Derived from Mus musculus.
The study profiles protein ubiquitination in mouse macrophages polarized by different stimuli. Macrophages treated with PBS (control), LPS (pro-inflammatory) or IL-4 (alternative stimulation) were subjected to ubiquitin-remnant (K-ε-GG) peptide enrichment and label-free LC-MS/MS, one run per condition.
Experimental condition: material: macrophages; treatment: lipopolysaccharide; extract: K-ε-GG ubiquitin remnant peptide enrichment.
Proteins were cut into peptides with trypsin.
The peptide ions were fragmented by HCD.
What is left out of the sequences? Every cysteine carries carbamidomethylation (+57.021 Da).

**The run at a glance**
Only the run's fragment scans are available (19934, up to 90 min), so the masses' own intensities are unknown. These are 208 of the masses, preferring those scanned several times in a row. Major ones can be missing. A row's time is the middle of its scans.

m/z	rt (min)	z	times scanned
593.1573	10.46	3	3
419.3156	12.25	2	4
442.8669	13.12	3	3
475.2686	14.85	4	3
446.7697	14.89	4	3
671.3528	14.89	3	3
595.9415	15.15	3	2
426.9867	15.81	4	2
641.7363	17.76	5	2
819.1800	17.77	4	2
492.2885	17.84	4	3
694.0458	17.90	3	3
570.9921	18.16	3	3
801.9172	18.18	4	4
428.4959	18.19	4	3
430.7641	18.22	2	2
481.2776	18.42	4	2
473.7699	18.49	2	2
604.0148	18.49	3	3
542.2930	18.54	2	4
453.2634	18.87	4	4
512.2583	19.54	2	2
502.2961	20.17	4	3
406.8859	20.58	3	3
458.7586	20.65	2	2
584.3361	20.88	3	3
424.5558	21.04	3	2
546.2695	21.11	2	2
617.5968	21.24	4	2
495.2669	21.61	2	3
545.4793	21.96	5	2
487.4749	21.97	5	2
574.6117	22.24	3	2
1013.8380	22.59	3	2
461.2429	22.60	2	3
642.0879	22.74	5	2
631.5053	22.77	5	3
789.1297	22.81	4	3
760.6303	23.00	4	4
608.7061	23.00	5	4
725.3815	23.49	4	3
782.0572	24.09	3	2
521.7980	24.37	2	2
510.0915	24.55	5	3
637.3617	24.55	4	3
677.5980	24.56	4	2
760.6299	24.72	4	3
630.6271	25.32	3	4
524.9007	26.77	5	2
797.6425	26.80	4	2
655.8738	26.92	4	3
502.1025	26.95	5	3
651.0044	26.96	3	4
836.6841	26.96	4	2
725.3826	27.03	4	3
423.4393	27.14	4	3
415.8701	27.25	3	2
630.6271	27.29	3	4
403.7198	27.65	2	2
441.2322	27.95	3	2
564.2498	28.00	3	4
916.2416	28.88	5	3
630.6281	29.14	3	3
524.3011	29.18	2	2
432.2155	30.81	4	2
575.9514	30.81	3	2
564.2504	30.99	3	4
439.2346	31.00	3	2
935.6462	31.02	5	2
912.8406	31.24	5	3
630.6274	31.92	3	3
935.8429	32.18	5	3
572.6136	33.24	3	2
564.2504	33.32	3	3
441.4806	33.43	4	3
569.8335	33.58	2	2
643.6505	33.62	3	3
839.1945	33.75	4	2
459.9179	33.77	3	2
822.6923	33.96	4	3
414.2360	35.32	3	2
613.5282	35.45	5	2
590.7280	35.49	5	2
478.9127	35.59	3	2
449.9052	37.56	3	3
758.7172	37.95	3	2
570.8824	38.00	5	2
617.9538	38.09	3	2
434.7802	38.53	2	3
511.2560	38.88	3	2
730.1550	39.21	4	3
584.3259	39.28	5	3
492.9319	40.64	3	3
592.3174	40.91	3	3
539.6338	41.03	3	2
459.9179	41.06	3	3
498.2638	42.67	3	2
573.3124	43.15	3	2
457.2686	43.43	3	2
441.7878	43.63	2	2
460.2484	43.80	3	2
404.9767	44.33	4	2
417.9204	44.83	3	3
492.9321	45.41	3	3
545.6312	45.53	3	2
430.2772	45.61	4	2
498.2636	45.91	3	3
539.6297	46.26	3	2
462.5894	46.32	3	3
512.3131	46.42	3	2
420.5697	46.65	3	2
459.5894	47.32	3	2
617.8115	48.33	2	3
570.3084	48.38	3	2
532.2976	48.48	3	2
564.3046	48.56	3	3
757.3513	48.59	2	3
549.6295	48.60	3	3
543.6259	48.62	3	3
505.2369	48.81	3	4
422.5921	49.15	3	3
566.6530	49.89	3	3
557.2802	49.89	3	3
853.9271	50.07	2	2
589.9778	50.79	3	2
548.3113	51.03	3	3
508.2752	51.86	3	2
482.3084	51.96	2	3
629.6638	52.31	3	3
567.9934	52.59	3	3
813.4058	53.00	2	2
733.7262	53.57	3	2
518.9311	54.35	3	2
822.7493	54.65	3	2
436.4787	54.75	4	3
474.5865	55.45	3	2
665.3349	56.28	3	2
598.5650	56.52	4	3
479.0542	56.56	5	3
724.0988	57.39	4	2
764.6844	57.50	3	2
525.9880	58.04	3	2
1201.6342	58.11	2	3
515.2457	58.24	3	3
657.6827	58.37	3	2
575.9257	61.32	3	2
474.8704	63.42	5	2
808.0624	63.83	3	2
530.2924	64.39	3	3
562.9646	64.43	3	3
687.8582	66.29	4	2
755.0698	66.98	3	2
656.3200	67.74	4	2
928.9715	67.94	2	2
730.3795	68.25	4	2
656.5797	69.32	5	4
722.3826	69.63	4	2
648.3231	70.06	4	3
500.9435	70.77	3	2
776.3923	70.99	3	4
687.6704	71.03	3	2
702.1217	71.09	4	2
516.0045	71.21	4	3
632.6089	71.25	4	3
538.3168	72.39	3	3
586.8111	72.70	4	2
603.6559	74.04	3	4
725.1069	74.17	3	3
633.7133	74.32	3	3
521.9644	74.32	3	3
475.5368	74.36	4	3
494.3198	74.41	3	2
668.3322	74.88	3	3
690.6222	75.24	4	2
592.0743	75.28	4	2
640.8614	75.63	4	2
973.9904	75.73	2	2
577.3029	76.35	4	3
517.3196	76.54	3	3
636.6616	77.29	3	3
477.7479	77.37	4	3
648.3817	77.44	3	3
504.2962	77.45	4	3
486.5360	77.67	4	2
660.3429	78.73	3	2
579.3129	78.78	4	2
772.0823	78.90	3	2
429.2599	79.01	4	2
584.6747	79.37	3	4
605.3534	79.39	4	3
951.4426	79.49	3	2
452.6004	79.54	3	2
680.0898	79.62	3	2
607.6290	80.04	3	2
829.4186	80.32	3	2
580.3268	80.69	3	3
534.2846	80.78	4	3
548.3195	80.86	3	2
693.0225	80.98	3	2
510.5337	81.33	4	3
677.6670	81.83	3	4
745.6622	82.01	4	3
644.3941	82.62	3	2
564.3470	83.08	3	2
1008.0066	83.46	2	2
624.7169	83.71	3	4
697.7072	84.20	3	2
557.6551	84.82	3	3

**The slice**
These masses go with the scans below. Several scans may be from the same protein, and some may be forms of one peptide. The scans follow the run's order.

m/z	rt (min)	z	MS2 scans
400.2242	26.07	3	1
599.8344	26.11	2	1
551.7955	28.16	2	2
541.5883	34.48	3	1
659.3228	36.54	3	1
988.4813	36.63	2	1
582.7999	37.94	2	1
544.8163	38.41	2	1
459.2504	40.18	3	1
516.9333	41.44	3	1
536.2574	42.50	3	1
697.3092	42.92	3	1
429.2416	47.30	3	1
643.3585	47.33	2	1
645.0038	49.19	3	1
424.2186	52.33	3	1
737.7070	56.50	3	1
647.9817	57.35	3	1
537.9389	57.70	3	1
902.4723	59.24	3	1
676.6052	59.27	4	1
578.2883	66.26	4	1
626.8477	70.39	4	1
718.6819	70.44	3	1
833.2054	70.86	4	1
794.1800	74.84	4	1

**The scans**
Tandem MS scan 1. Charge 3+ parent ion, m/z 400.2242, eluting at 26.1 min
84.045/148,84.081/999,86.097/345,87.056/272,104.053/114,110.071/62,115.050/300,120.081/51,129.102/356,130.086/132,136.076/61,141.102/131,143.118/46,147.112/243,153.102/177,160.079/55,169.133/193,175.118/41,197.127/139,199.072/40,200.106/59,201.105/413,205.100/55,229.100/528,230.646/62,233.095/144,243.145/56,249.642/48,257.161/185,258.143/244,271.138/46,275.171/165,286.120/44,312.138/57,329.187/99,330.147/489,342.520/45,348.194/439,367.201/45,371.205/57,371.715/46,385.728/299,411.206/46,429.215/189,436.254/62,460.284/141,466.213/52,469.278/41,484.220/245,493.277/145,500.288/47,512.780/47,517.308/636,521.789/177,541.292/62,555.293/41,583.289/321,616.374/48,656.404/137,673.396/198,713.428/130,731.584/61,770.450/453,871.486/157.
Annotation: y1 (147.11), y2 (275.17), y3 (517.31), y4 (616.37), y5 (673.40), y6 (770.45), y6++ (385.73), y7++ (436.25), y9+++ (367.20), b2 (197.13), b4 (429.22), b6 (583.29), y1-H2O (129.10), y1-NH3 (130.09), y2-H2O (257.16), y2-NH3 (258.14), y9-H2O++ (541.29), b4-H2O (411.21), a2 (169.13), a6 (555.29), int(PMT-H2O) (312.14), int(PMT) (330.15), int(PMTPG) (484.22), imm(Q-NH3) (84.05), imm(K-NH3) (84.08), imm(M) (104.05)
Proposed sequence: VPMTPGVK(+114.04)QK
How sure: firm
From: Sarcoplasmic/endoplasmic reticulum calcium ATPase 2 (Atp2a2, O55143)

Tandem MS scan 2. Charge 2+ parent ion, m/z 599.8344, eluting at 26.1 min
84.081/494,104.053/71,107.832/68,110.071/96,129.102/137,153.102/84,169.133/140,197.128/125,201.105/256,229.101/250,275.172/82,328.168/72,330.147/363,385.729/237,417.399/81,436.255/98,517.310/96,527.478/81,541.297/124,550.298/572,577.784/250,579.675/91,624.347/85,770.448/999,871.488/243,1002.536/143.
The same neutral mass as scan 1, at another charge and at about the same time. Shared peaks include that scan's b2, y2, y3, y6, y6++ and y7++.
Annotation: y2 (275.17), y3 (517.31), y6 (770.45), y6++ (385.73), y7++ (436.26), y8 (1002.54), y9++ (550.30), b2 (197.13), b3 (328.17), y1-H2O (129.10), y9-H2O++ (541.30), a2 (169.13), int(PM-CO) (201.11), int(PM) (229.10), int(PMT) (330.15), int(PGVK(+114.04)Q) (624.35), imm(K-NH3) (84.08), imm(M) (104.05)
Proposed sequence: VPMTPGVK(+114.04)QK
How sure: firm
From: Sarcoplasmic/endoplasmic reticulum calcium ATPase 2 (Atp2a2, O55143)

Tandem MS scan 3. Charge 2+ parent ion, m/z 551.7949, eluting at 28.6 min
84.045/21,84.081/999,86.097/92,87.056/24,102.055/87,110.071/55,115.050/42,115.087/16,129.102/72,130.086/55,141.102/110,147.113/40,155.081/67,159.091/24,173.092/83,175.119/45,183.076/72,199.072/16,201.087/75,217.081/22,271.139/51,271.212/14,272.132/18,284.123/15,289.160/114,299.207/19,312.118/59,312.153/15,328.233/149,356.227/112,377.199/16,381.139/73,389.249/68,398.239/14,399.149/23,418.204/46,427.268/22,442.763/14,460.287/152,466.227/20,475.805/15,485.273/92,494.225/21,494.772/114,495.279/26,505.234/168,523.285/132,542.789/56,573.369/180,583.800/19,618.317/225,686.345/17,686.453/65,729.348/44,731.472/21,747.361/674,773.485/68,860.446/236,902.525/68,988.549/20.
Annotation: y1 (175.12), y2 (289.16), y3 (418.20), y4 (505.23), y5 (618.32), y6 (747.36), y7 (860.45), b2 (356.23), b3 (485.27), y2-NH3 (272.13), y6-H2O (729.35), a2 (328.23), precursor-H2O++ (542.79), imm(E-H2O) (84.05), imm(L/I) (86.10), imm(N) (87.06), imm(E) (102.06)
Proposed sequence: K(+114.04)LELSENR
How sure: firm
From: Acidic leucine-rich nuclear phosphoprotein 32 family member B (Anp32b, Q9EST5) (or a close relative)

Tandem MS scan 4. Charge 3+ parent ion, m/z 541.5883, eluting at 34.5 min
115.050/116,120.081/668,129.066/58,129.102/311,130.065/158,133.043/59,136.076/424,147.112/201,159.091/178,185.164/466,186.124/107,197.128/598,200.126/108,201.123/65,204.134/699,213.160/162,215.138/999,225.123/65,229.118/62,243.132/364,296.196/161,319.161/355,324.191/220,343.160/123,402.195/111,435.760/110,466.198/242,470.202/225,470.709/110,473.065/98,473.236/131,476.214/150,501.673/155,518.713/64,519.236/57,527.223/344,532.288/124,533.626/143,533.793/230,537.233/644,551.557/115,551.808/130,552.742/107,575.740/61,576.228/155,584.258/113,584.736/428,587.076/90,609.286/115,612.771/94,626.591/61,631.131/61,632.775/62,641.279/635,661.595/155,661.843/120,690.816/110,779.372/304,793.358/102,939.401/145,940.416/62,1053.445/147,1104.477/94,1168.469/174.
Annotation: y1 (147.11), y2 (204.13), y3 (319.16), y4 (466.20), y5 (537.23), y6 (779.37), y7 (939.40), y7++ (470.20), y8 (1053.45), y8++ (527.22), y9 (1168.47), y9++ (584.74), y10++ (641.28), y11++ (690.82), b2 (243.13), y1-H2O (129.10), y2-H2O (186.12), y4-CH4SO (402.20), y5-CH4SO (473.24), y8-NH3++ (518.71), y9-CH4SO (1104.48), y9-CH4SO++ (552.74), y9-H2O++ (575.74), y9-NH3++ (576.23), y10-NH3++ (632.78), b2-H2O (225.12), b3-H2O (324.19), a2 (215.14), int(LV-CO) (185.16), int(LD-CO) (201.12), int(LV) (213.16), int(LD) (229.12), int(LDN) (343.16), imm(C(cam)) (133.04)
Proposed sequence: ELVLDNCK(+114.04)AM(+15.99)DGK
How sure: firm
From: Acidic leucine-rich nuclear phosphoprotein 32 family member B (Anp32b, Q9EST5)

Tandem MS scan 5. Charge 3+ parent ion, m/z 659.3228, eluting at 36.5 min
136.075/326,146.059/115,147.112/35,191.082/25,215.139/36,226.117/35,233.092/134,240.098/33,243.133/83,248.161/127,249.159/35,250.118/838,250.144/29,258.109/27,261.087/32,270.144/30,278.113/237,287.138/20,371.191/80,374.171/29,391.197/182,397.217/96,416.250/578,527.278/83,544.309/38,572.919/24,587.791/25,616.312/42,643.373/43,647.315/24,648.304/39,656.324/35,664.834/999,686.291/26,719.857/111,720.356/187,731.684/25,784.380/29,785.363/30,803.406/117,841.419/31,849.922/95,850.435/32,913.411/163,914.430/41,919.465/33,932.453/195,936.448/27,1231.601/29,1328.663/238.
Annotation: y1 (147.11), y2 (248.16), y4 (416.25), y5 (544.31), y6 (643.37), y7 (803.41), y8 (932.45), y9++ (587.79), y10 (1231.60), y10++ (616.31), y11 (1328.66), y11++ (664.83), y14++ (849.92), b2 (278.11), b3 (391.20), b5 (648.30), y5-NH3 (527.28), y8-H2O (914.43), y11-NH3++ (656.32), y12-H2O++ (719.86), y12-NH3++ (720.36), y13-H2O++ (784.38), y14-NH3++ (841.42), b2-NH3 (261.09), b3-NH3 (374.17), a2 (250.12), int(LE-CO) (215.14), int(QP) (226.12), int(EQ-H2O) (240.10), int(LE) (243.13), int(EQ) (258.11), int(PAT) (270.14), int(LEQ) (371.19), int(PGK(+114.04)) (397.22), int(PGK(+114.04)EC) (686.29), int(PGK(+114.04)ECV) (785.36), imm(Y) (136.08)
Proposed sequence: NYLEQPGK(+114.04)ECVQPATK
How sure: firm
From: Sarcoplasmic/endoplasmic reticulum calcium ATPase 2 (Atp2a2, O55143)

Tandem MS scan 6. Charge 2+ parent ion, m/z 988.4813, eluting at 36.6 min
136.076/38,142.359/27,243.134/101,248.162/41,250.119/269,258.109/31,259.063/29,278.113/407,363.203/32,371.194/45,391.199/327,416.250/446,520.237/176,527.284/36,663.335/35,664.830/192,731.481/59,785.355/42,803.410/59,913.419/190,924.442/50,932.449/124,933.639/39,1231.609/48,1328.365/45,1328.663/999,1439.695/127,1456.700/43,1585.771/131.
Same neutral mass as scan 5, in a different charge state and at about the same time. Recurring here: that scan's b3, y2, y4, y7, y8, y10, y11 and y11++.
Annotation: y2 (248.16), y4 (416.25), y7 (803.41), y8 (932.45), y10 (1231.61), y11 (1328.66), y11++ (664.83), y12 (1456.70), y13 (1585.77), b2 (278.11), b3 (391.20), b4 (520.24), y5-NH3 (527.28), y12-NH3 (1439.70), b7-NH3 (785.36), a2 (250.12), a3 (363.20), int(LE) (243.13), int(EQ) (258.11), int(LEQ) (371.19), imm(Y) (136.08)
Proposed sequence: NYLEQPGK(+114.04)ECVQPATK
How sure: firm
From: Sarcoplasmic/endoplasmic reticulum calcium ATPase 2 (Atp2a2, O55143)

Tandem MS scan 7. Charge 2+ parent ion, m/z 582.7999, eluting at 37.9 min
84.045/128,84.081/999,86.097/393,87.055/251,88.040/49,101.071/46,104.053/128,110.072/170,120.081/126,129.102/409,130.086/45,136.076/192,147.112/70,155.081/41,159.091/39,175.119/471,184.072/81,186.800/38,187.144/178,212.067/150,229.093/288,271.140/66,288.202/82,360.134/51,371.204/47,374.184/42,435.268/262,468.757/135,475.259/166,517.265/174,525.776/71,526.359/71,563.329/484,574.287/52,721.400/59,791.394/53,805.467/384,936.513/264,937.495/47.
Annotation: y1 (175.12), y2 (288.20), y3 (435.27), y4 (563.33), y5 (805.47), y6 (936.51), y6++ (468.76), y7++ (525.78), b2 (229.09), b3 (360.13), y7-NH3++ (517.27), b2-NH3 (212.07), a1 (87.06), precursor-NH3++ (574.29), int(K(+114.04)Q) (371.20), int(MK(+114.04)) (374.18), imm(Q-NH3) (84.05), imm(L/I) (86.10), imm(Q) (101.07), imm(M) (104.05), imm(F) (120.08)
Proposed sequence: NNMK(+114.04)QFIR
How sure: firm
From: Sarcoplasmic/endoplasmic reticulum calcium ATPase 2 (Atp2a2, O55143) (or a close relative)

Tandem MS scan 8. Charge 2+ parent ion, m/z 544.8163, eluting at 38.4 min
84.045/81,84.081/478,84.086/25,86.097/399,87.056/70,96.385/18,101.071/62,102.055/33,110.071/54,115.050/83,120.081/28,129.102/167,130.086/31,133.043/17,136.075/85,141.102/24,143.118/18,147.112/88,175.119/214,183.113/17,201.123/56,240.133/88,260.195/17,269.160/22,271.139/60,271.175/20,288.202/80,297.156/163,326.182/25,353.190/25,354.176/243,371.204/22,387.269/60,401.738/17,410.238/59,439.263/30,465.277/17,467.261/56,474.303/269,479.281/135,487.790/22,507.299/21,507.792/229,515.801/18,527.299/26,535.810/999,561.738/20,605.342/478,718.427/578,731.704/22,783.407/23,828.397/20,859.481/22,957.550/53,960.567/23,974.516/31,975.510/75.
Annotation: y1 (175.12), y2 (288.20), y3 (387.27), y4 (474.30), y5 (605.34), y6 (718.43), y7 (960.57), b2 (371.20), y2-NH3 (271.18), b2-H2O (353.19), b2-NH3 (354.18), b3-NH3 (467.26), a1 (101.07), precursor-H2O++ (535.81), imm(Q-NH3) (84.05), imm(L/I) (86.10)
Proposed sequence: QK(+114.04)IMSVIR
How sure: firm
From: Sarcoplasmic/endoplasmic reticulum calcium ATPase 2 (Atp2a2, O55143)

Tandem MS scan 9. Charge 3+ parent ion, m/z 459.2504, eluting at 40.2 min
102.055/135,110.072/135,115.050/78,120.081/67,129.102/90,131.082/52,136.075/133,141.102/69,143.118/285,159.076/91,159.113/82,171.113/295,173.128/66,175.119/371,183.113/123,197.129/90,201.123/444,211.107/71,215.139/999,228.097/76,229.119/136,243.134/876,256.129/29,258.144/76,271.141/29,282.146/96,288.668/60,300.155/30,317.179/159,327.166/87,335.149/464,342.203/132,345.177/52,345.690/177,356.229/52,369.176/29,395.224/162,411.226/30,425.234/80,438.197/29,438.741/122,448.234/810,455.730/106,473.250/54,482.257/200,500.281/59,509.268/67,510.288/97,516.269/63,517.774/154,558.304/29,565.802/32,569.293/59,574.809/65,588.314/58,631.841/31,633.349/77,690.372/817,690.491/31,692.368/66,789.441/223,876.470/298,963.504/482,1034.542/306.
Annotation: y1 (175.12), y2 (335.15), y3 (448.23), y4 (690.37), y4++ (345.69), y5 (789.44), y5++ (395.22), y6 (876.47), y6++ (438.74), y7 (963.50), y7++ (482.26), y8 (1034.54), y8++ (517.77), b2 (243.13), b3 (342.20), y7-H2O++ (473.25), y9-H2O++ (558.30), b6-H2O (569.29), a2 (215.14), int(AS-CO) (131.08), int(VA-CO) (143.12), int(AS) (159.08), int(VA) (171.11), int(EV-CO) (201.12), int(EV-H2O) (211.11), int(EV) (229.12), int(VAS) (258.14), int(EVA-H2O) (282.15), int(EVA) (300.16), int(VASS) (345.18), int(K(+114.04)L) (356.23), imm(E) (102.06)
Proposed sequence: IEVASSVK(+114.04)LCR
How sure: firm
From: Sarcoplasmic/endoplasmic reticulum calcium ATPase 2 (Atp2a2, O55143)

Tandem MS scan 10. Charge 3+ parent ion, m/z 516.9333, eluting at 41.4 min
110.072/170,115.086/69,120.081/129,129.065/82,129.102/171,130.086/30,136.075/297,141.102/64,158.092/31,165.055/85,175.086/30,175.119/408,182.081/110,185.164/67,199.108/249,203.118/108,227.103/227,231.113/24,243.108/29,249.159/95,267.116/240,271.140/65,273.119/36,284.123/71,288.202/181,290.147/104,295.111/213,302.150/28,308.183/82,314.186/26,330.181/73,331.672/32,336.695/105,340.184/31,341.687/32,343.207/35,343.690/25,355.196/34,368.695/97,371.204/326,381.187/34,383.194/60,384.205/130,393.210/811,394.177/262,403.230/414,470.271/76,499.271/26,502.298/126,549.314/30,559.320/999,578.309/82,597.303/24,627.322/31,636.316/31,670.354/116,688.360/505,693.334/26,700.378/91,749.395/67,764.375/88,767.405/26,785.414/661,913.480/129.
Annotation: y1 (175.12), y2 (290.15), y3 (403.23), y4 (502.30), y5 (559.32), y6 (688.36), y7 (785.41), y7++ (393.21), y9 (913.48), y10++ (578.31), b2 (295.11), b3 (394.18), b4 (636.32), b5 (693.33), b6 (764.38), y1-NH3 (158.09), y2-NH3 (273.12), y6-H2O (670.35), y7-H2O (767.41), y7-H2O++ (384.21), b2-CH4SO (231.11), b3-CH4SO (330.18), b6-CH4SO (700.38), a2 (267.12), int(GA) (129.07), int(PE-CO) (199.11), int(PE) (227.10), int(PEG) (284.12), int(K(+114.04)GA) (371.20), int(PEGV) (383.19), int(VK(+114.04)GA) (470.27), imm(F) (120.08)
Proposed sequence: M(+15.99)FVK(+114.04)GAPEGVIDR
How sure: firm
From: Sarcoplasmic/endoplasmic reticulum calcium ATPase 2 (Atp2a2, O55143) (or a close relative)

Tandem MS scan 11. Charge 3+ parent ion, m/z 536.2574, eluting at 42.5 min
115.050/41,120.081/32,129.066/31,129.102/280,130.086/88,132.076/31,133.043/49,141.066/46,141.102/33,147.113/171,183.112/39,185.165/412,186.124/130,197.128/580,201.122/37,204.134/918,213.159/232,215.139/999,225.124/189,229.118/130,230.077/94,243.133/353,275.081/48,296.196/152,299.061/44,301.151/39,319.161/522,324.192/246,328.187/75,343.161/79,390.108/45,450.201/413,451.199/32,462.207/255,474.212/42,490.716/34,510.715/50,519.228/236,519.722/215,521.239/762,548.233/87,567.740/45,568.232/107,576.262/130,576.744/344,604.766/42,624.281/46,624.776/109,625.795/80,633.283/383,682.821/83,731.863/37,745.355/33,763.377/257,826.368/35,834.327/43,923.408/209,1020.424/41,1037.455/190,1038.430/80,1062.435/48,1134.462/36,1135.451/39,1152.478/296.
Compared with scan 4, the neutral mass is about 15.99 Da lighter. Recurring here: scan 4's b2, y1, y2 and y3. Moved by the same mass, divided by the ion's charge: scan 4's y4 to 450.20, y5 to 521.24, y6 to 763.38, y7 to 923.41, y7++ to 462.21.
Annotation: y1 (147.11), y2 (204.13), y3 (319.16), y4 (450.20), y5 (521.24), y6 (763.38), y7 (923.41), y7++ (462.21), y8 (1037.46), y8++ (519.23), y9 (1152.48), y9++ (576.74), y10++ (633.28), y11++ (682.82), b2 (243.13), y1-H2O (129.10), y1-NH3 (130.09), y2-H2O (186.12), y3-H2O (301.15), y8-NH3 (1020.42), y8-NH3++ (510.72), y9-H2O (1134.46), y9-NH3 (1135.45), y9-H2O++ (567.74), y9-NH3++ (568.23), y10-H2O++ (624.28), y10-NH3++ (624.78), b2-H2O (225.12), b3-H2O (324.19), b7-H2O (826.37), a2 (215.14), int(LV-CO) (185.17), int(LD-CO) (201.12), int(LV) (213.16), int(LD) (229.12), int(DN) (230.08), int(NC) (275.08), int(VLD) (328.19), int(LDN) (343.16), int(DNC) (390.11), int(CK(+114.04)A) (474.21), imm(C(cam)) (133.04)
Proposed sequence: ELVLDNCK(+114.04)AMDGK
How sure: firm
From: Acidic leucine-rich nuclear phosphoprotein 32 family member B (Anp32b, Q9EST5)

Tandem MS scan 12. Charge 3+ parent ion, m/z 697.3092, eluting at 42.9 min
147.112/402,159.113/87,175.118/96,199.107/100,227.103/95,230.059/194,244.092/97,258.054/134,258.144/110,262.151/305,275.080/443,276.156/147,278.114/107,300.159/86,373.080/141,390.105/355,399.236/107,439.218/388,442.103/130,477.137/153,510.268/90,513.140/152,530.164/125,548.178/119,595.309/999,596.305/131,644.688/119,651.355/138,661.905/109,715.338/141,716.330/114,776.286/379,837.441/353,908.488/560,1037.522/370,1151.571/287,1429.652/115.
Annotation: y1 (147.11), y2 (276.16), y3 (439.22), y5 (595.31), y6 (837.44), y7 (908.49), y8 (1037.52), y9 (1151.57), y11 (1429.65), y11++ (715.34), b2 (275.08), b3 (390.11), b4 (477.14), b5 (548.18), b7 (776.29), y2-H2O (258.14), y8-H2O++ (510.27), b2-NH3 (258.05), b3-NH3 (373.08), b5-H2O (530.16), int(NE) (244.09), int(YN) (278.11), int(K(+114.04)GV) (399.24)
Proposed sequence: CNDSALDYNEAK(+114.04)GVYEK
How sure: firm
From: Sarcoplasmic/endoplasmic reticulum calcium ATPase 2 (Atp2a2, O55143) (or a close relative)

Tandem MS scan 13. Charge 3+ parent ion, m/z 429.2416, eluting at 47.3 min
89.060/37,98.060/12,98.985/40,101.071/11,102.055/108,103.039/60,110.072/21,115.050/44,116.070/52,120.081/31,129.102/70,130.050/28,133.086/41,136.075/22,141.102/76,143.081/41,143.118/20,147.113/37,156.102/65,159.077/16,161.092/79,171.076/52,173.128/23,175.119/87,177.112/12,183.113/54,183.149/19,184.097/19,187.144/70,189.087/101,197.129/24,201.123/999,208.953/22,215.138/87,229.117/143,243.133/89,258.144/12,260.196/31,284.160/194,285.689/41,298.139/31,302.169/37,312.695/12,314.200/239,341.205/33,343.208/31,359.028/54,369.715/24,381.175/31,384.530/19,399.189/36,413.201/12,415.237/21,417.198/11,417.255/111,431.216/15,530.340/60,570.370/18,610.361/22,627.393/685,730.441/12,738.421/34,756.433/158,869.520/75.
Annotation: y1 (175.12), y2 (417.26), y3 (530.34), y4 (627.39), y4++ (314.20), y5 (756.43), y6 (869.52), b2 (229.12), b4 (417.20), y4-NH3 (610.36), y5-H2O (738.42), y5-H2O++ (369.72), b3-H2O (298.14), b4-H2O (399.19), a2 (201.12), int(ST-CO) (161.09), int(ST-H2O) (171.08), int(TL-CO) (187.14), int(ST) (189.09), int(TL-H2O) (197.13), int(TL) (215.14), int(LE) (243.13), int(IST-H2O) (284.16), int(IST) (302.17), int(STLE) (431.22), imm(E) (102.06)
Proposed sequence: DISTLEPLK(+114.04)R
How sure: firm
From: Acidic leucine-rich nuclear phosphoprotein 32 family member B (Anp32b, Q9EST5)

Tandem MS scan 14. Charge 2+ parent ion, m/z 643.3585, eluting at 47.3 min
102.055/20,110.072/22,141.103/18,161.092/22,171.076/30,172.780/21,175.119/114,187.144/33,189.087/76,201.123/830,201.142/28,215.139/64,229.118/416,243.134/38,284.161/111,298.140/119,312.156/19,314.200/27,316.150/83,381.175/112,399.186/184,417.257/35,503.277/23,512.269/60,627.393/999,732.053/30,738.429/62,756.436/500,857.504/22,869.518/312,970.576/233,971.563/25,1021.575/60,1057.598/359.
Same neutral mass as scan 13, in a different charge state and at about the same time. The peaks in common include that scan's b2, y1, y2, y4, y5 and y6.
Annotation: y1 (175.12), y2 (417.26), y4 (627.39), y5 (756.44), y6 (869.52), y8 (1057.60), b2 (229.12), b3 (316.15), y5-H2O (738.43), b3-H2O (298.14), b4-H2O (399.19), b5-H2O (512.27), a2 (201.12), int(ST-CO) (161.09), int(ST-H2O) (171.08), int(TL-CO) (187.14), int(ST) (189.09), int(TL) (215.14), int(LE) (243.13), imm(E) (102.06)
Proposed sequence: DISTLEPLK(+114.04)R
How sure: firm
From: Acidic leucine-rich nuclear phosphoprotein 32 family member B (Anp32b, Q9EST5)

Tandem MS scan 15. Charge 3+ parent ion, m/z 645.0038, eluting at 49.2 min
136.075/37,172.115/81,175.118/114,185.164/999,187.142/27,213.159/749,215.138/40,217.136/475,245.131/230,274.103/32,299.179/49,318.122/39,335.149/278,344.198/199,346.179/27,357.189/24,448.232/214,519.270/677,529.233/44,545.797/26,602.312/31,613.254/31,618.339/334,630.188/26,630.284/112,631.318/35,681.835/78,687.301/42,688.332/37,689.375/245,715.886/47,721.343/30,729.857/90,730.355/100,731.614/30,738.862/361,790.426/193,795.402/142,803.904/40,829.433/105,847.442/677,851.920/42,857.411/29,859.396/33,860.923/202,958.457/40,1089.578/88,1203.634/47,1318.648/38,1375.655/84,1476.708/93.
Annotation: y1 (175.12), y2 (335.15), y3 (448.23), y4 (519.27), y5 (618.34), y6 (689.38), y7 (790.43), y8 (847.44), y9 (1089.58), y10 (1203.63), y10++ (602.31), y11 (1318.65), y12 (1375.66), y12++ (688.33), y13 (1476.71), y13++ (738.86), y14++ (795.40), y15++ (860.92), b2 (213.16), b3 (344.20), y2-NH3 (318.12), y8-H2O (829.43), y13-H2O++ (729.86), y13-NH3++ (730.36), y15-H2O++ (851.92), a2 (185.16), int(IT-CO) (187.14), int(IT) (215.14), int(IM-CO) (217.14), int(IM) (245.13), int(TGD) (274.10), int(MIT) (346.18), int(NK(+114.04)) (357.19), int(GDNK(+114.04)) (529.23)
Proposed sequence: VIMITGDNK(+114.04)GTAVAICR
How sure: firm
From: Sarcoplasmic/endoplasmic reticulum calcium ATPase 2 (Atp2a2, O55143)

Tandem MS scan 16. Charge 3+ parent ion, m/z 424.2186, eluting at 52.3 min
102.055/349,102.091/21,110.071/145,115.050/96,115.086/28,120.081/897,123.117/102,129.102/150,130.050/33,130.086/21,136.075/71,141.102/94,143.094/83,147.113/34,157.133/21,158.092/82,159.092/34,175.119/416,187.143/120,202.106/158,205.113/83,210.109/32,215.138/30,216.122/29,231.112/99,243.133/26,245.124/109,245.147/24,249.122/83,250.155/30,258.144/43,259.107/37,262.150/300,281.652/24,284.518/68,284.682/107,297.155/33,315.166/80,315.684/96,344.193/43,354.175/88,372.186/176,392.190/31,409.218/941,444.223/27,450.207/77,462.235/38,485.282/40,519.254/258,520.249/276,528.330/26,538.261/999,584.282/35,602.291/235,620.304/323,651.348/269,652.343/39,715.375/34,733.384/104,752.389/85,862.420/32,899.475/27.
Annotation: y1 (175.12), y2 (262.15), y3 (409.22), y3++ (205.11), y4 (538.26), y5 (651.35), y6 (752.39), b2 (372.19), b3 (519.25), b4 (620.30), b5 (733.38), b6 (862.42), y1-NH3 (158.09), y2-NH3 (245.12), y3-NH3 (392.19), y4-H2O (520.25), b2-H2O (354.18), b4-H2O (602.29), b5-H2O (715.38), a2 (344.19), int(TL-CO) (187.14), int(TL) (215.14), int(FT-H2O) (231.11), int(LE) (243.13), int(FT) (249.12), imm(E) (102.06), imm(F) (120.08)
Proposed sequence: K(+114.04)EFTLEFSR
How sure: firm
From: Sarcoplasmic/endoplasmic reticulum calcium ATPase 2 (Atp2a2, O55143) (or a close relative)

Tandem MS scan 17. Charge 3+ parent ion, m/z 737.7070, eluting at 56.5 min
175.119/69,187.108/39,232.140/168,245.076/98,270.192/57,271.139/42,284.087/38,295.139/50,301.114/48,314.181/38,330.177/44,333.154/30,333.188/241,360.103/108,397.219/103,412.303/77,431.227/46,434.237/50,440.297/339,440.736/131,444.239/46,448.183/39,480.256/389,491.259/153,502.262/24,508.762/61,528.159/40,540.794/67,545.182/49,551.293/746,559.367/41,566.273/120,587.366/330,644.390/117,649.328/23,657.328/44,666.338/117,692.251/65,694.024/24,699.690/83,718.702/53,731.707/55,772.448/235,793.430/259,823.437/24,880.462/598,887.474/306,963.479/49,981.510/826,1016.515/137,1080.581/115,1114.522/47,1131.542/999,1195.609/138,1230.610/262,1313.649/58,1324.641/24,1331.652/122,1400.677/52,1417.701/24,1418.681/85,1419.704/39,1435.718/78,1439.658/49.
Annotation: y1 (175.12), y2 (232.14), y3 (333.19), y4 (480.26), y5 (551.29), y6 (793.43), y6++ (397.22), y7 (880.46), y7++ (440.74), y8 (981.51), y8++ (491.26), y9 (1080.58), y9++ (540.79), y10 (1195.61), y11 (1324.64), b2 (270.19), b4 (440.30), b5 (587.37), b6 (644.39), b7 (772.45), b8 (887.47), b8++ (444.24), b9 (1016.52), b9++ (508.76), b10 (1131.54), b10++ (566.27), b11 (1230.61), b12 (1331.65), b12++ (666.34), b13 (1418.68), b6-NH3++ (314.18), b10-NH3 (1114.52), b12-H2O (1313.65), b12-H2O++ (657.33), b13-H2O (1400.68), a4 (412.30), a5 (559.37), precursor-H2O+++ (731.71), int(DE) (245.08), int(GQD) (301.11), int(SK(+114.04)) (330.18), int(FGQ) (333.15), int(DED) (360.10), int(TSK(+114.04)) (431.23), int(FGQD) (448.18), int(TSK(+114.04)A) (502.26)
Proposed sequence: RIGIFGQDEDVTSK(+114.04)AFTGR
How sure: firm
From: Sarcoplasmic/endoplasmic reticulum calcium ATPase 2 (Atp2a2, O55143)

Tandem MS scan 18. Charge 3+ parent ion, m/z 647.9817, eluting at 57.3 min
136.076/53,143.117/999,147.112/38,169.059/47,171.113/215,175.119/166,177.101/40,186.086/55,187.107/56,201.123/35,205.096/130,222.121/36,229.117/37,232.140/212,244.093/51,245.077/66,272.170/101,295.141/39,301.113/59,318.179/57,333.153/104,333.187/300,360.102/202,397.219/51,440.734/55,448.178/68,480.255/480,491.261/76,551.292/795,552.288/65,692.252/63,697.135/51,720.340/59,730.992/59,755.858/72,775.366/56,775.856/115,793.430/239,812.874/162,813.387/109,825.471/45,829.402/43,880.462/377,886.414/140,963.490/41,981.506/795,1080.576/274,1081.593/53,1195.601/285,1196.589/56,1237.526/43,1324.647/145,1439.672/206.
Relative to scan 17, the neutral mass is about 269.18 Da lighter. Shared peaks include scan 17's y6++, y7, y7++, y8, y8++, y9, y10 and y11.
Annotation: y1 (175.12), y2 (232.14), y3 (333.19), y4 (480.26), y5 (551.29), y6 (793.43), y6++ (397.22), y7 (880.46), y7++ (440.73), y8 (981.51), y8++ (491.26), y9 (1080.58), y10 (1195.60), y11 (1324.65), y12 (1439.67), y12++ (720.34), y14++ (812.87), y15++ (886.41), b2 (171.11), b3 (318.18), y8-H2O (963.49), y13-H2O++ (775.37), y13-NH3++ (775.86), a2 (143.12), int(FG-CO) (177.10), int(GQ) (186.09), int(VT) (201.12), int(FG) (205.10), int(QD) (244.09), int(DE) (245.08), int(GQD) (301.11), int(FGQ) (333.15), int(DED) (360.10), int(FGQD) (448.18)
Proposed sequence: GIFGQDEDVTSK(+114.04)AFTGR
How sure: firm
From: Sarcoplasmic/endoplasmic reticulum calcium ATPase 2 (Atp2a2, O55143)

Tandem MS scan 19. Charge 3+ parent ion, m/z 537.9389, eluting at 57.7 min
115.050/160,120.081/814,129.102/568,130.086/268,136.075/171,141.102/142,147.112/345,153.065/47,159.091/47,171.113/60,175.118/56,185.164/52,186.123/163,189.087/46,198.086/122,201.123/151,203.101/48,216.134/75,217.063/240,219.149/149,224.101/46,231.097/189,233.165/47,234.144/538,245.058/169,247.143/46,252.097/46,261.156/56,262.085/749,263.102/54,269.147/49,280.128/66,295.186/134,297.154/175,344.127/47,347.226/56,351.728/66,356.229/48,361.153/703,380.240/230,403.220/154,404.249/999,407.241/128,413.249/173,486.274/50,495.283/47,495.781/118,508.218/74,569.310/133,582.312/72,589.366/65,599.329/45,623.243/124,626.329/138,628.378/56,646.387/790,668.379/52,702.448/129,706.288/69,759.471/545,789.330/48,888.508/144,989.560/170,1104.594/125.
Annotation: y1 (147.11), y2 (234.14), y3 (347.23), y4 (404.25), y5 (646.39), y6 (759.47), y6++ (380.24), y7 (888.51), y8 (989.56), y8++ (495.28), y9 (1104.59), y10++ (626.33), b2 (262.09), b3 (361.15), b4 (508.22), b5 (623.24), y1-H2O (129.10), y1-NH3 (130.09), y2-H2O (216.13), y5-H2O (628.38), y8-H2O++ (486.27), b2-CH4SO (198.09), b2-NH3 (245.06), b3-CH4SO (297.15), b3-NH3 (344.13), b6-H2O (706.29), int(GL) (171.11), int(LS) (201.12), int(TE-CO) (203.10), int(VF-CO) (219.15), int(TE) (231.10), int(VF) (247.14), int(FD) (263.10), int(LK(+114.04)) (356.23), int(LK(+114.04)G) (413.25), imm(F) (120.08)
Proposed sequence: M(+15.99)NVFDTELK(+114.04)GLSK
How sure: firm
From: Sarcoplasmic/endoplasmic reticulum calcium ATPase 2 (Atp2a2, O55143)

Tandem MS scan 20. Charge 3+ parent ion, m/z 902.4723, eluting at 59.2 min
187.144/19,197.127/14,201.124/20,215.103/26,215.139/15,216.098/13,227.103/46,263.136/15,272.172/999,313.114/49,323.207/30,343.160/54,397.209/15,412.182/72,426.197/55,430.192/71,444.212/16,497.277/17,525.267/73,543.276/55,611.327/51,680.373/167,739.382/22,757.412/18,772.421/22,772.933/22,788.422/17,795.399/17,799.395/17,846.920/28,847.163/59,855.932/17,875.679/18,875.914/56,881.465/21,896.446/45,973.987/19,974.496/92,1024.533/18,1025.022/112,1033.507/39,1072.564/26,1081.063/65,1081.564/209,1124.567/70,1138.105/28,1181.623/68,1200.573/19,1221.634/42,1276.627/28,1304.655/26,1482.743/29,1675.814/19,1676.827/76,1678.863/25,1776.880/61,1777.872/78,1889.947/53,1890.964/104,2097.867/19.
Annotation: y2 (272.17), y6 (680.37), y7 (795.40), y8 (896.45), y9 (1033.51), y16 (1889.95), y17++ (973.99), y18++ (1024.53), y19++ (1081.06), b2 (215.10), b3 (343.16), b4 (430.19), b5 (543.28), b7 (757.41), y19-NH3++ (1072.56), b4-H2O (412.18), b5-H2O (525.27), int(LT-CO) (187.14), int(PV) (197.13), int(SI) (201.12), int(LT) (215.14), int(QS) (216.10), int(DQSI) (444.21), y17++ M+1 (974.50), y19++ M+1 (1081.56), y16 M+1 (1890.96)
Proposed sequence: VDQSILTGESVSVIK(+114.04)HTDPVPDPR isolated at M+2
How sure: firm
From: Sarcoplasmic/endoplasmic reticulum calcium ATPase 2 (Atp2a2, O55143) (or a close relative)

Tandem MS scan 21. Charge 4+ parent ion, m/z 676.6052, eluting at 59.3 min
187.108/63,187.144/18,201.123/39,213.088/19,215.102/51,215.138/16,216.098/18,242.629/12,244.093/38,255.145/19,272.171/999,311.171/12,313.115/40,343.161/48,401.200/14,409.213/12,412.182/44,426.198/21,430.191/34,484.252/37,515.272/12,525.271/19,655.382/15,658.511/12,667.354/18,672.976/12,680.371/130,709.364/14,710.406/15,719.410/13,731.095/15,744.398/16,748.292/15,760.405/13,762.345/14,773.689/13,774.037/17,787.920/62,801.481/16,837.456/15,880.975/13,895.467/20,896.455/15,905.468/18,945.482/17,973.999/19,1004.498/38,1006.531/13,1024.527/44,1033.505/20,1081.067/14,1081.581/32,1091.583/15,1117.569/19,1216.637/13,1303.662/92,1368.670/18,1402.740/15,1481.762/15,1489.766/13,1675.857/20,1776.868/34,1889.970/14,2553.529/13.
Annotation: y2 (272.17), y4 (484.25), y4++ (242.63), y6 (680.37), y8 (896.46), y9 (1033.51), y12++ (744.40), y13++ (787.92), y14++ (837.46), y15++ (880.98), y16 (1889.97), y16++ (945.48), y17++ (974.00), y18++ (1024.53), y19++ (1081.07), b2 (215.10), b3 (343.16), b4 (430.19), b22++ (1216.64), y2-NH3 (255.15), b4-H2O (412.18), b5-H2O (525.27), b16-H2O++ (895.47), a2 (187.11), int(LT-CO) (187.14), int(SI) (201.12), int(DP) (213.09), int(LT) (215.14), int(QS) (216.10), int(DQ) (244.09), int(LTGE) (401.20)
Proposed sequence: VDQSILTGESVSVIK(+114.04)HTDPVPDPR
How sure: firm
From: Sarcoplasmic/endoplasmic reticulum calcium ATPase 2 (Atp2a2, O55143) (or a close relative)

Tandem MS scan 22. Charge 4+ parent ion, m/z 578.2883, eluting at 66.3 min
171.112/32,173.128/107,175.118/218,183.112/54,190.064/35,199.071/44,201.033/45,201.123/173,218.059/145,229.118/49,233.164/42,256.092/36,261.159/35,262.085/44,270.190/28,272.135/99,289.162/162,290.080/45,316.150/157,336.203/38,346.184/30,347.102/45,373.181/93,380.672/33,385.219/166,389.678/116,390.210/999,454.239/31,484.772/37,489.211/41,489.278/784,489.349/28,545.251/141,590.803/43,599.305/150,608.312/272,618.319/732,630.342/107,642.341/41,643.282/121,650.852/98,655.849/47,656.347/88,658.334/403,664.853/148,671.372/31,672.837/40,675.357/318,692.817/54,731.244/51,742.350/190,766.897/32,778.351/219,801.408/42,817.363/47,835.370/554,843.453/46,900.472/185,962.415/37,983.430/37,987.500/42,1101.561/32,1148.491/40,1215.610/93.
Annotation: y1 (175.12), y2 (289.16), y3 (390.21), y4 (489.28), y5 (618.32), y6 (778.35), y6++ (389.68), y7 (835.37), b2 (270.19), b3 (385.22), b4 (545.25), b5 (658.33), b6 (900.47), b7 (987.50), b9 (1215.61), b9++ (608.31), b10++ (664.85), b12++ (766.90), y2-NH3 (272.14), y3-NH3 (373.18), y6-H2O++ (380.67), y7-H2O (817.36), b9-H2O++ (599.31), b10-H2O++ (655.85), a5 (630.34), int(SL-CO) (173.13), int(SL-H2O) (183.11), int(GC-CO) (190.06), int(SL) (201.12), int(GC) (218.06), int(LD) (229.12), int(LF-CO) (233.16), int(LF) (261.16), int(CE-CO) (262.09), int(CE) (290.08), int(SLD) (316.15), int(GCE) (347.10)
Proposed sequence: RLDCLK(+114.04)SLDLFGCEVTNR
How sure: firm
From: Acidic leucine-rich nuclear phosphoprotein 32 family member B (Anp32b, Q9EST5)

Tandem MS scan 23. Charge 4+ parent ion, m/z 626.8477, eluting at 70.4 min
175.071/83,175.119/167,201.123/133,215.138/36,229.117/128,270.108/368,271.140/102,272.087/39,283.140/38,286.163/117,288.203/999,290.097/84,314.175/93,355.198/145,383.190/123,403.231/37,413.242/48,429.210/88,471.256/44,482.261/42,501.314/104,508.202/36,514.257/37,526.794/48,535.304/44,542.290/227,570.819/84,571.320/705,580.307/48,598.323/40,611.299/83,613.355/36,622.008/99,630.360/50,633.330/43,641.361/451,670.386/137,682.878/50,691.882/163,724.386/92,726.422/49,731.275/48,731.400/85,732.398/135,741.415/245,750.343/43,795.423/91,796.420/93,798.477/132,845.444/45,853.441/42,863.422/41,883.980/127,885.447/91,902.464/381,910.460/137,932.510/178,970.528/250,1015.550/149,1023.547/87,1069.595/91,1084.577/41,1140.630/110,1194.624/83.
Annotation: y1 (175.12), y2 (288.20), y3 (403.23), y5 (571.32), y5++ (286.16), y6 (670.39), y7 (798.48), y9 (970.53), y10 (1069.60), y10++ (535.30), y11 (1140.63), y11++ (570.82), y13++ (691.88), y14++ (741.42), y17++ (883.98), y18++ (932.51), y18+++ (622.01), b3 (429.21), b4 (542.29), b5 (641.36), b7 (795.42), b8 (910.46), b9 (1023.55), b12++ (682.88), y10-NH3++ (526.79), b16-NH3++ (845.44), int(DI-CO) (201.12), int(DI) (229.12), int(PGD) (270.11), int(PGDI) (383.19), int(K(+114.04)DI) (471.26), int(PGDIV) (482.26), int(PGDIVE) (611.30), b7 M+1 (796.42)
Proposed sequence: AK(+114.04)DIVPGDIVEIAVGDKVPADIR
How sure: firm
From: Sarcoplasmic/endoplasmic reticulum calcium ATPase 2 (Atp2a2, O55143)

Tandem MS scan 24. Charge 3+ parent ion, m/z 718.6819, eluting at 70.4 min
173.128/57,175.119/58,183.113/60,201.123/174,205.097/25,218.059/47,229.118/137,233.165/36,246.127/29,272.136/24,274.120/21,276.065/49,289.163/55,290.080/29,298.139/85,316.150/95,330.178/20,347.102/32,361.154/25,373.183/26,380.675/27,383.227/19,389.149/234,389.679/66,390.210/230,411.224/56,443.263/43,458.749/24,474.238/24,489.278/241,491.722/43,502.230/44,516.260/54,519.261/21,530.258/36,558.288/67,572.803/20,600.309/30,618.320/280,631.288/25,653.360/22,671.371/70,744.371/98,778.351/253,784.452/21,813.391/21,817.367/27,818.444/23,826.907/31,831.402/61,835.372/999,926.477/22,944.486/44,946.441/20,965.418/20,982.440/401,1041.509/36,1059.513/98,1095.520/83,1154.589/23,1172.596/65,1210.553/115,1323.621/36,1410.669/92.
Compared with scan 22, the neutral mass is about 156.10 Da lighter. The peaks in common include that scan's y1, y2, y3, y4, y5, y6, y6++ and y7. Moved by the same mass: that scan's b3 to 229.12 (b2 here), b4 to 389.15 (b3 here), b5 to 502.23 (b4 here), b6 to 744.37 (b5 here), b7 to 831.40 (b6 here).
Annotation: y1 (175.12), y2 (289.16), y3 (390.21), y4 (489.28), y5 (618.32), y6 (778.35), y6++ (389.68), y7 (835.37), y8 (982.44), y8++ (491.72), y9 (1095.52), y10 (1210.55), y12 (1410.67), y13++ (826.91), b2 (229.12), b3 (389.15), b4 (502.23), b5 (744.37), b6 (831.40), b7 (944.49), b8 (1059.51), b8++ (530.26), b9 (1172.60), y2-NH3 (272.14), y3-NH3 (373.18), y5-H2O (600.31), y6-H2O++ (380.68), y7-H2O (817.37), y8-NH3 (965.42), b6-H2O (813.39), b7-H2O (926.48), b8-H2O (1041.51), b9-H2O (1154.59), a2 (201.12), a3 (361.15), a4 (474.24), int(FG) (205.10), int(GC) (218.06), int(CL-CO) (246.13), int(CL) (274.12), int(DC) (276.07), int(CE) (290.08), int(SLD-H2O) (298.14), int(SLD) (316.15), int(K(+114.04)S) (330.18), int(GCE) (347.10), int(LK(+114.04)S) (443.26), int(CLK(+114.04)) (516.26), int(K(+114.04)SLD) (558.29), int(DCLK(+114.04)) (631.29)
Proposed sequence: LDCLK(+114.04)SLDLFGCEVTNR
How sure: firm
From: Acidic leucine-rich nuclear phosphoprotein 32 family member B (Anp32b, Q9EST5)

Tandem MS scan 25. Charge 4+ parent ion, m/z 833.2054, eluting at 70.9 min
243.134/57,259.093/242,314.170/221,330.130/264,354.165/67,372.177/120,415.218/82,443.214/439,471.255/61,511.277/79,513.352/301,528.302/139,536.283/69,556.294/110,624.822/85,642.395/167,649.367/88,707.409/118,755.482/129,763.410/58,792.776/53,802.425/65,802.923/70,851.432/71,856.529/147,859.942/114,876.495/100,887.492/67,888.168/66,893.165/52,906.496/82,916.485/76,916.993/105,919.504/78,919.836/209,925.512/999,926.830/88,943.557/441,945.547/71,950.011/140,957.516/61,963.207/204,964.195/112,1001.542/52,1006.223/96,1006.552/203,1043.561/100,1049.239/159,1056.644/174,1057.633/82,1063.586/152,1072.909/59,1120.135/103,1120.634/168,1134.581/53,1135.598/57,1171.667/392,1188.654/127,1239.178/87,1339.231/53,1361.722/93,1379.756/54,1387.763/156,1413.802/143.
Annotation: y4 (513.35), y5 (642.40), y6 (755.48), y7 (856.53), y8 (943.56), y9 (1056.64), y10 (1171.67), y11 (1413.80), y11++ (707.41), y15++ (906.50), y16++ (950.01), y17++ (1006.55), y18++ (1063.59), y19++ (1120.14), y20++ (1188.65), y20+++ (792.78), y21++ (1239.18), y23++ (1339.23), y23+++ (893.17), y24++ (1387.76), y24+++ (925.51), y25+++ (963.21), y26+++ (1006.22), y27+++ (1049.24), y28+++ (1072.91), b3 (314.17), b4 (443.21), b5 (556.29), a4 (415.22), a5 (528.30), int(EL) (243.13), int(EE) (259.09), int(AEE) (330.13), int(EEL-H2O) (354.17), int(EEL) (372.18), int(LK(+114.04)D) (471.26), int(PSLTH) (536.28), int(PSLTHL) (649.37), y19++ M+1 (1120.63)
Proposed sequence: LAEELPSLTHLNLSGNNLK(+114.04)DISTLEPLKR
How sure: firm
From: Acidic leucine-rich nuclear phosphoprotein 32 family member B (Anp32b, Q9EST5)

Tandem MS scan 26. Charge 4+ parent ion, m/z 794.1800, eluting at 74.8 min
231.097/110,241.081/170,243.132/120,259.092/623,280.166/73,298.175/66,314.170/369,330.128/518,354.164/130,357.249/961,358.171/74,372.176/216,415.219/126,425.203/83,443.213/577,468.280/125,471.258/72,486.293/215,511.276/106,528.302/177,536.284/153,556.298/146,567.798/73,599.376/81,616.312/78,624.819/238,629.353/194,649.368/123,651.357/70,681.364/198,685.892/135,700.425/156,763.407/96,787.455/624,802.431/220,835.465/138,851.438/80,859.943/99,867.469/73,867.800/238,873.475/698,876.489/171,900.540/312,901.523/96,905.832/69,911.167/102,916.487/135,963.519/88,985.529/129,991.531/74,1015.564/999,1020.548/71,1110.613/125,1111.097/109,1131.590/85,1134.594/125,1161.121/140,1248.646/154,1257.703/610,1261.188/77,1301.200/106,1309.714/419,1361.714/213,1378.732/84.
Relative to scan 25, this peptide measures about 156.10 Da lighter. Shared peaks include that scan's b3, b4 and b5. Shifted by that mass: scan 25's y4 to 357.25 (y3 here), y5 to 486.29 (y4 here), y6 to 599.38 (y5 here), y7 to 700.43 (y6 here), y8 to 787.46 (y7 here).
Annotation: y3 (357.25), y4 (486.29), y5 (599.38), y6 (700.43), y7 (787.46), y8 (900.54), y9 (1015.56), y10 (1257.70), y10++ (629.35), y11++ (685.89), y17++ (985.53), y19++ (1110.61), y20++ (1161.12), y22++ (1261.19), y23++ (1309.71), y23+++ (873.48), y24+++ (911.17), b3 (314.17), b4 (443.21), b5 (556.30), y4-H2O (468.28), y23-NH3++ (1301.20), b4-H2O (425.20), b8-H2O (835.47), a4 (415.22), a5 (528.30), int(EE-CO) (231.10), int(EE-H2O) (241.08), int(EL) (243.13), int(EE) (259.09), int(LPS-H2O) (280.17), int(LPS) (298.18), int(AEE) (330.13), int(EEL-H2O) (354.16), int(K(+114.04)D) (358.17), int(EEL) (372.18), int(LK(+114.04)D) (471.26), int(PSLTH) (536.28), int(PSLTHL) (649.37)
Proposed sequence: LAEELPSLTHLNLSGNNLK(+114.04)DISTLEPLK
How sure: firm
From: Acidic leucine-rich nuclear phosphoprotein 32 family member B (Anp32b, Q9EST5)

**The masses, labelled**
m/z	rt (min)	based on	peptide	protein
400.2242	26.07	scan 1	VPMTPGVK(+114.04)QK	Atp2a2
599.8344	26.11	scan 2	VPMTPGVK(+114.04)QK	Atp2a2
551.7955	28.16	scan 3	K(+114.04)LELSENR	Anp32b (or a close relative)
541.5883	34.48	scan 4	ELVLDNCK(+114.04)AM(+15.99)DGK	Anp32b
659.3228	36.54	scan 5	NYLEQPGK(+114.04)ECVQPATK	Atp2a2
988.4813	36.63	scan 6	NYLEQPGK(+114.04)ECVQPATK	Atp2a2
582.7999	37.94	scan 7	NNMK(+114.04)QFIR	Atp2a2 (or a close relative)
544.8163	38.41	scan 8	QK(+114.04)IMSVIR	Atp2a2
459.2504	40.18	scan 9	IEVASSVK(+114.04)LCR	Atp2a2
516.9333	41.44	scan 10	M(+15.99)FVK(+114.04)GAPEGVIDR	Atp2a2 (or a close relative)
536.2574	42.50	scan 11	ELVLDNCK(+114.04)AMDGK	Anp32b
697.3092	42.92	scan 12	CNDSALDYNEAK(+114.04)GVYEK	Atp2a2 (or a close relative)
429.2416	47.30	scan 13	DISTLEPLK(+114.04)R	Anp32b
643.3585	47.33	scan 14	DISTLEPLK(+114.04)R	Anp32b
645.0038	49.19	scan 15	VIMITGDNK(+114.04)GTAVAICR	Atp2a2
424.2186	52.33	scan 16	K(+114.04)EFTLEFSR	Atp2a2 (or a close relative)
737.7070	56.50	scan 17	RIGIFGQDEDVTSK(+114.04)AFTGR	Atp2a2
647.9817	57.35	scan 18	GIFGQDEDVTSK(+114.04)AFTGR	Atp2a2
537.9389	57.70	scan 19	M(+15.99)NVFDTELK(+114.04)GLSK	Atp2a2
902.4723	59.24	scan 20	VDQSILTGESVSVIK(+114.04)HTDPVPDPR isolated at M+2	Atp2a2 (or a close relative)
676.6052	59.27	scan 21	VDQSILTGESVSVIK(+114.04)HTDPVPDPR	Atp2a2 (or a close relative)
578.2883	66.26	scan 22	RLDCLK(+114.04)SLDLFGCEVTNR	Anp32b
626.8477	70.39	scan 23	AK(+114.04)DIVPGDIVEIAVGDKVPADIR	Atp2a2
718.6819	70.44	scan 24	LDCLK(+114.04)SLDLFGCEVTNR	Anp32b
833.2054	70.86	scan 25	LAEELPSLTHLNLSGNNLK(+114.04)DISTLEPLKR	Anp32b
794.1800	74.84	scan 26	LAEELPSLTHLNLSGNNLK(+114.04)DISTLEPLK	Anp32b

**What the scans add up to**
- Scans 1, 2, 5, 6, 7, 8, 9, 10, 12, 15, 16, 17, 18, 19, 20, 21 and 23: 14 peptides of Sarcoplasmic/endoplasmic reticulum calcium ATPase 2 (Atp2a2, O55143). These scans cover residues 142-164, 175-198, 420-436, 452-464, 481-489, 511-523, 534-549, 604-614, 620-655, 754-761 and 989-1004 of its 1044 residues. 5 of the peptides could also come from a close relative.
- Scans 3, 4, 11, 13, 14, 22, 24, 25 and 26: 7 peptides of Acidic leucine-rich nuclear phosphoprotein 32 family member B (Anp32b, Q9EST5). These scans cover residues 21-33, 68-75 and 83-128 of its 272 residues. 1 of the peptides could also come from a close relative.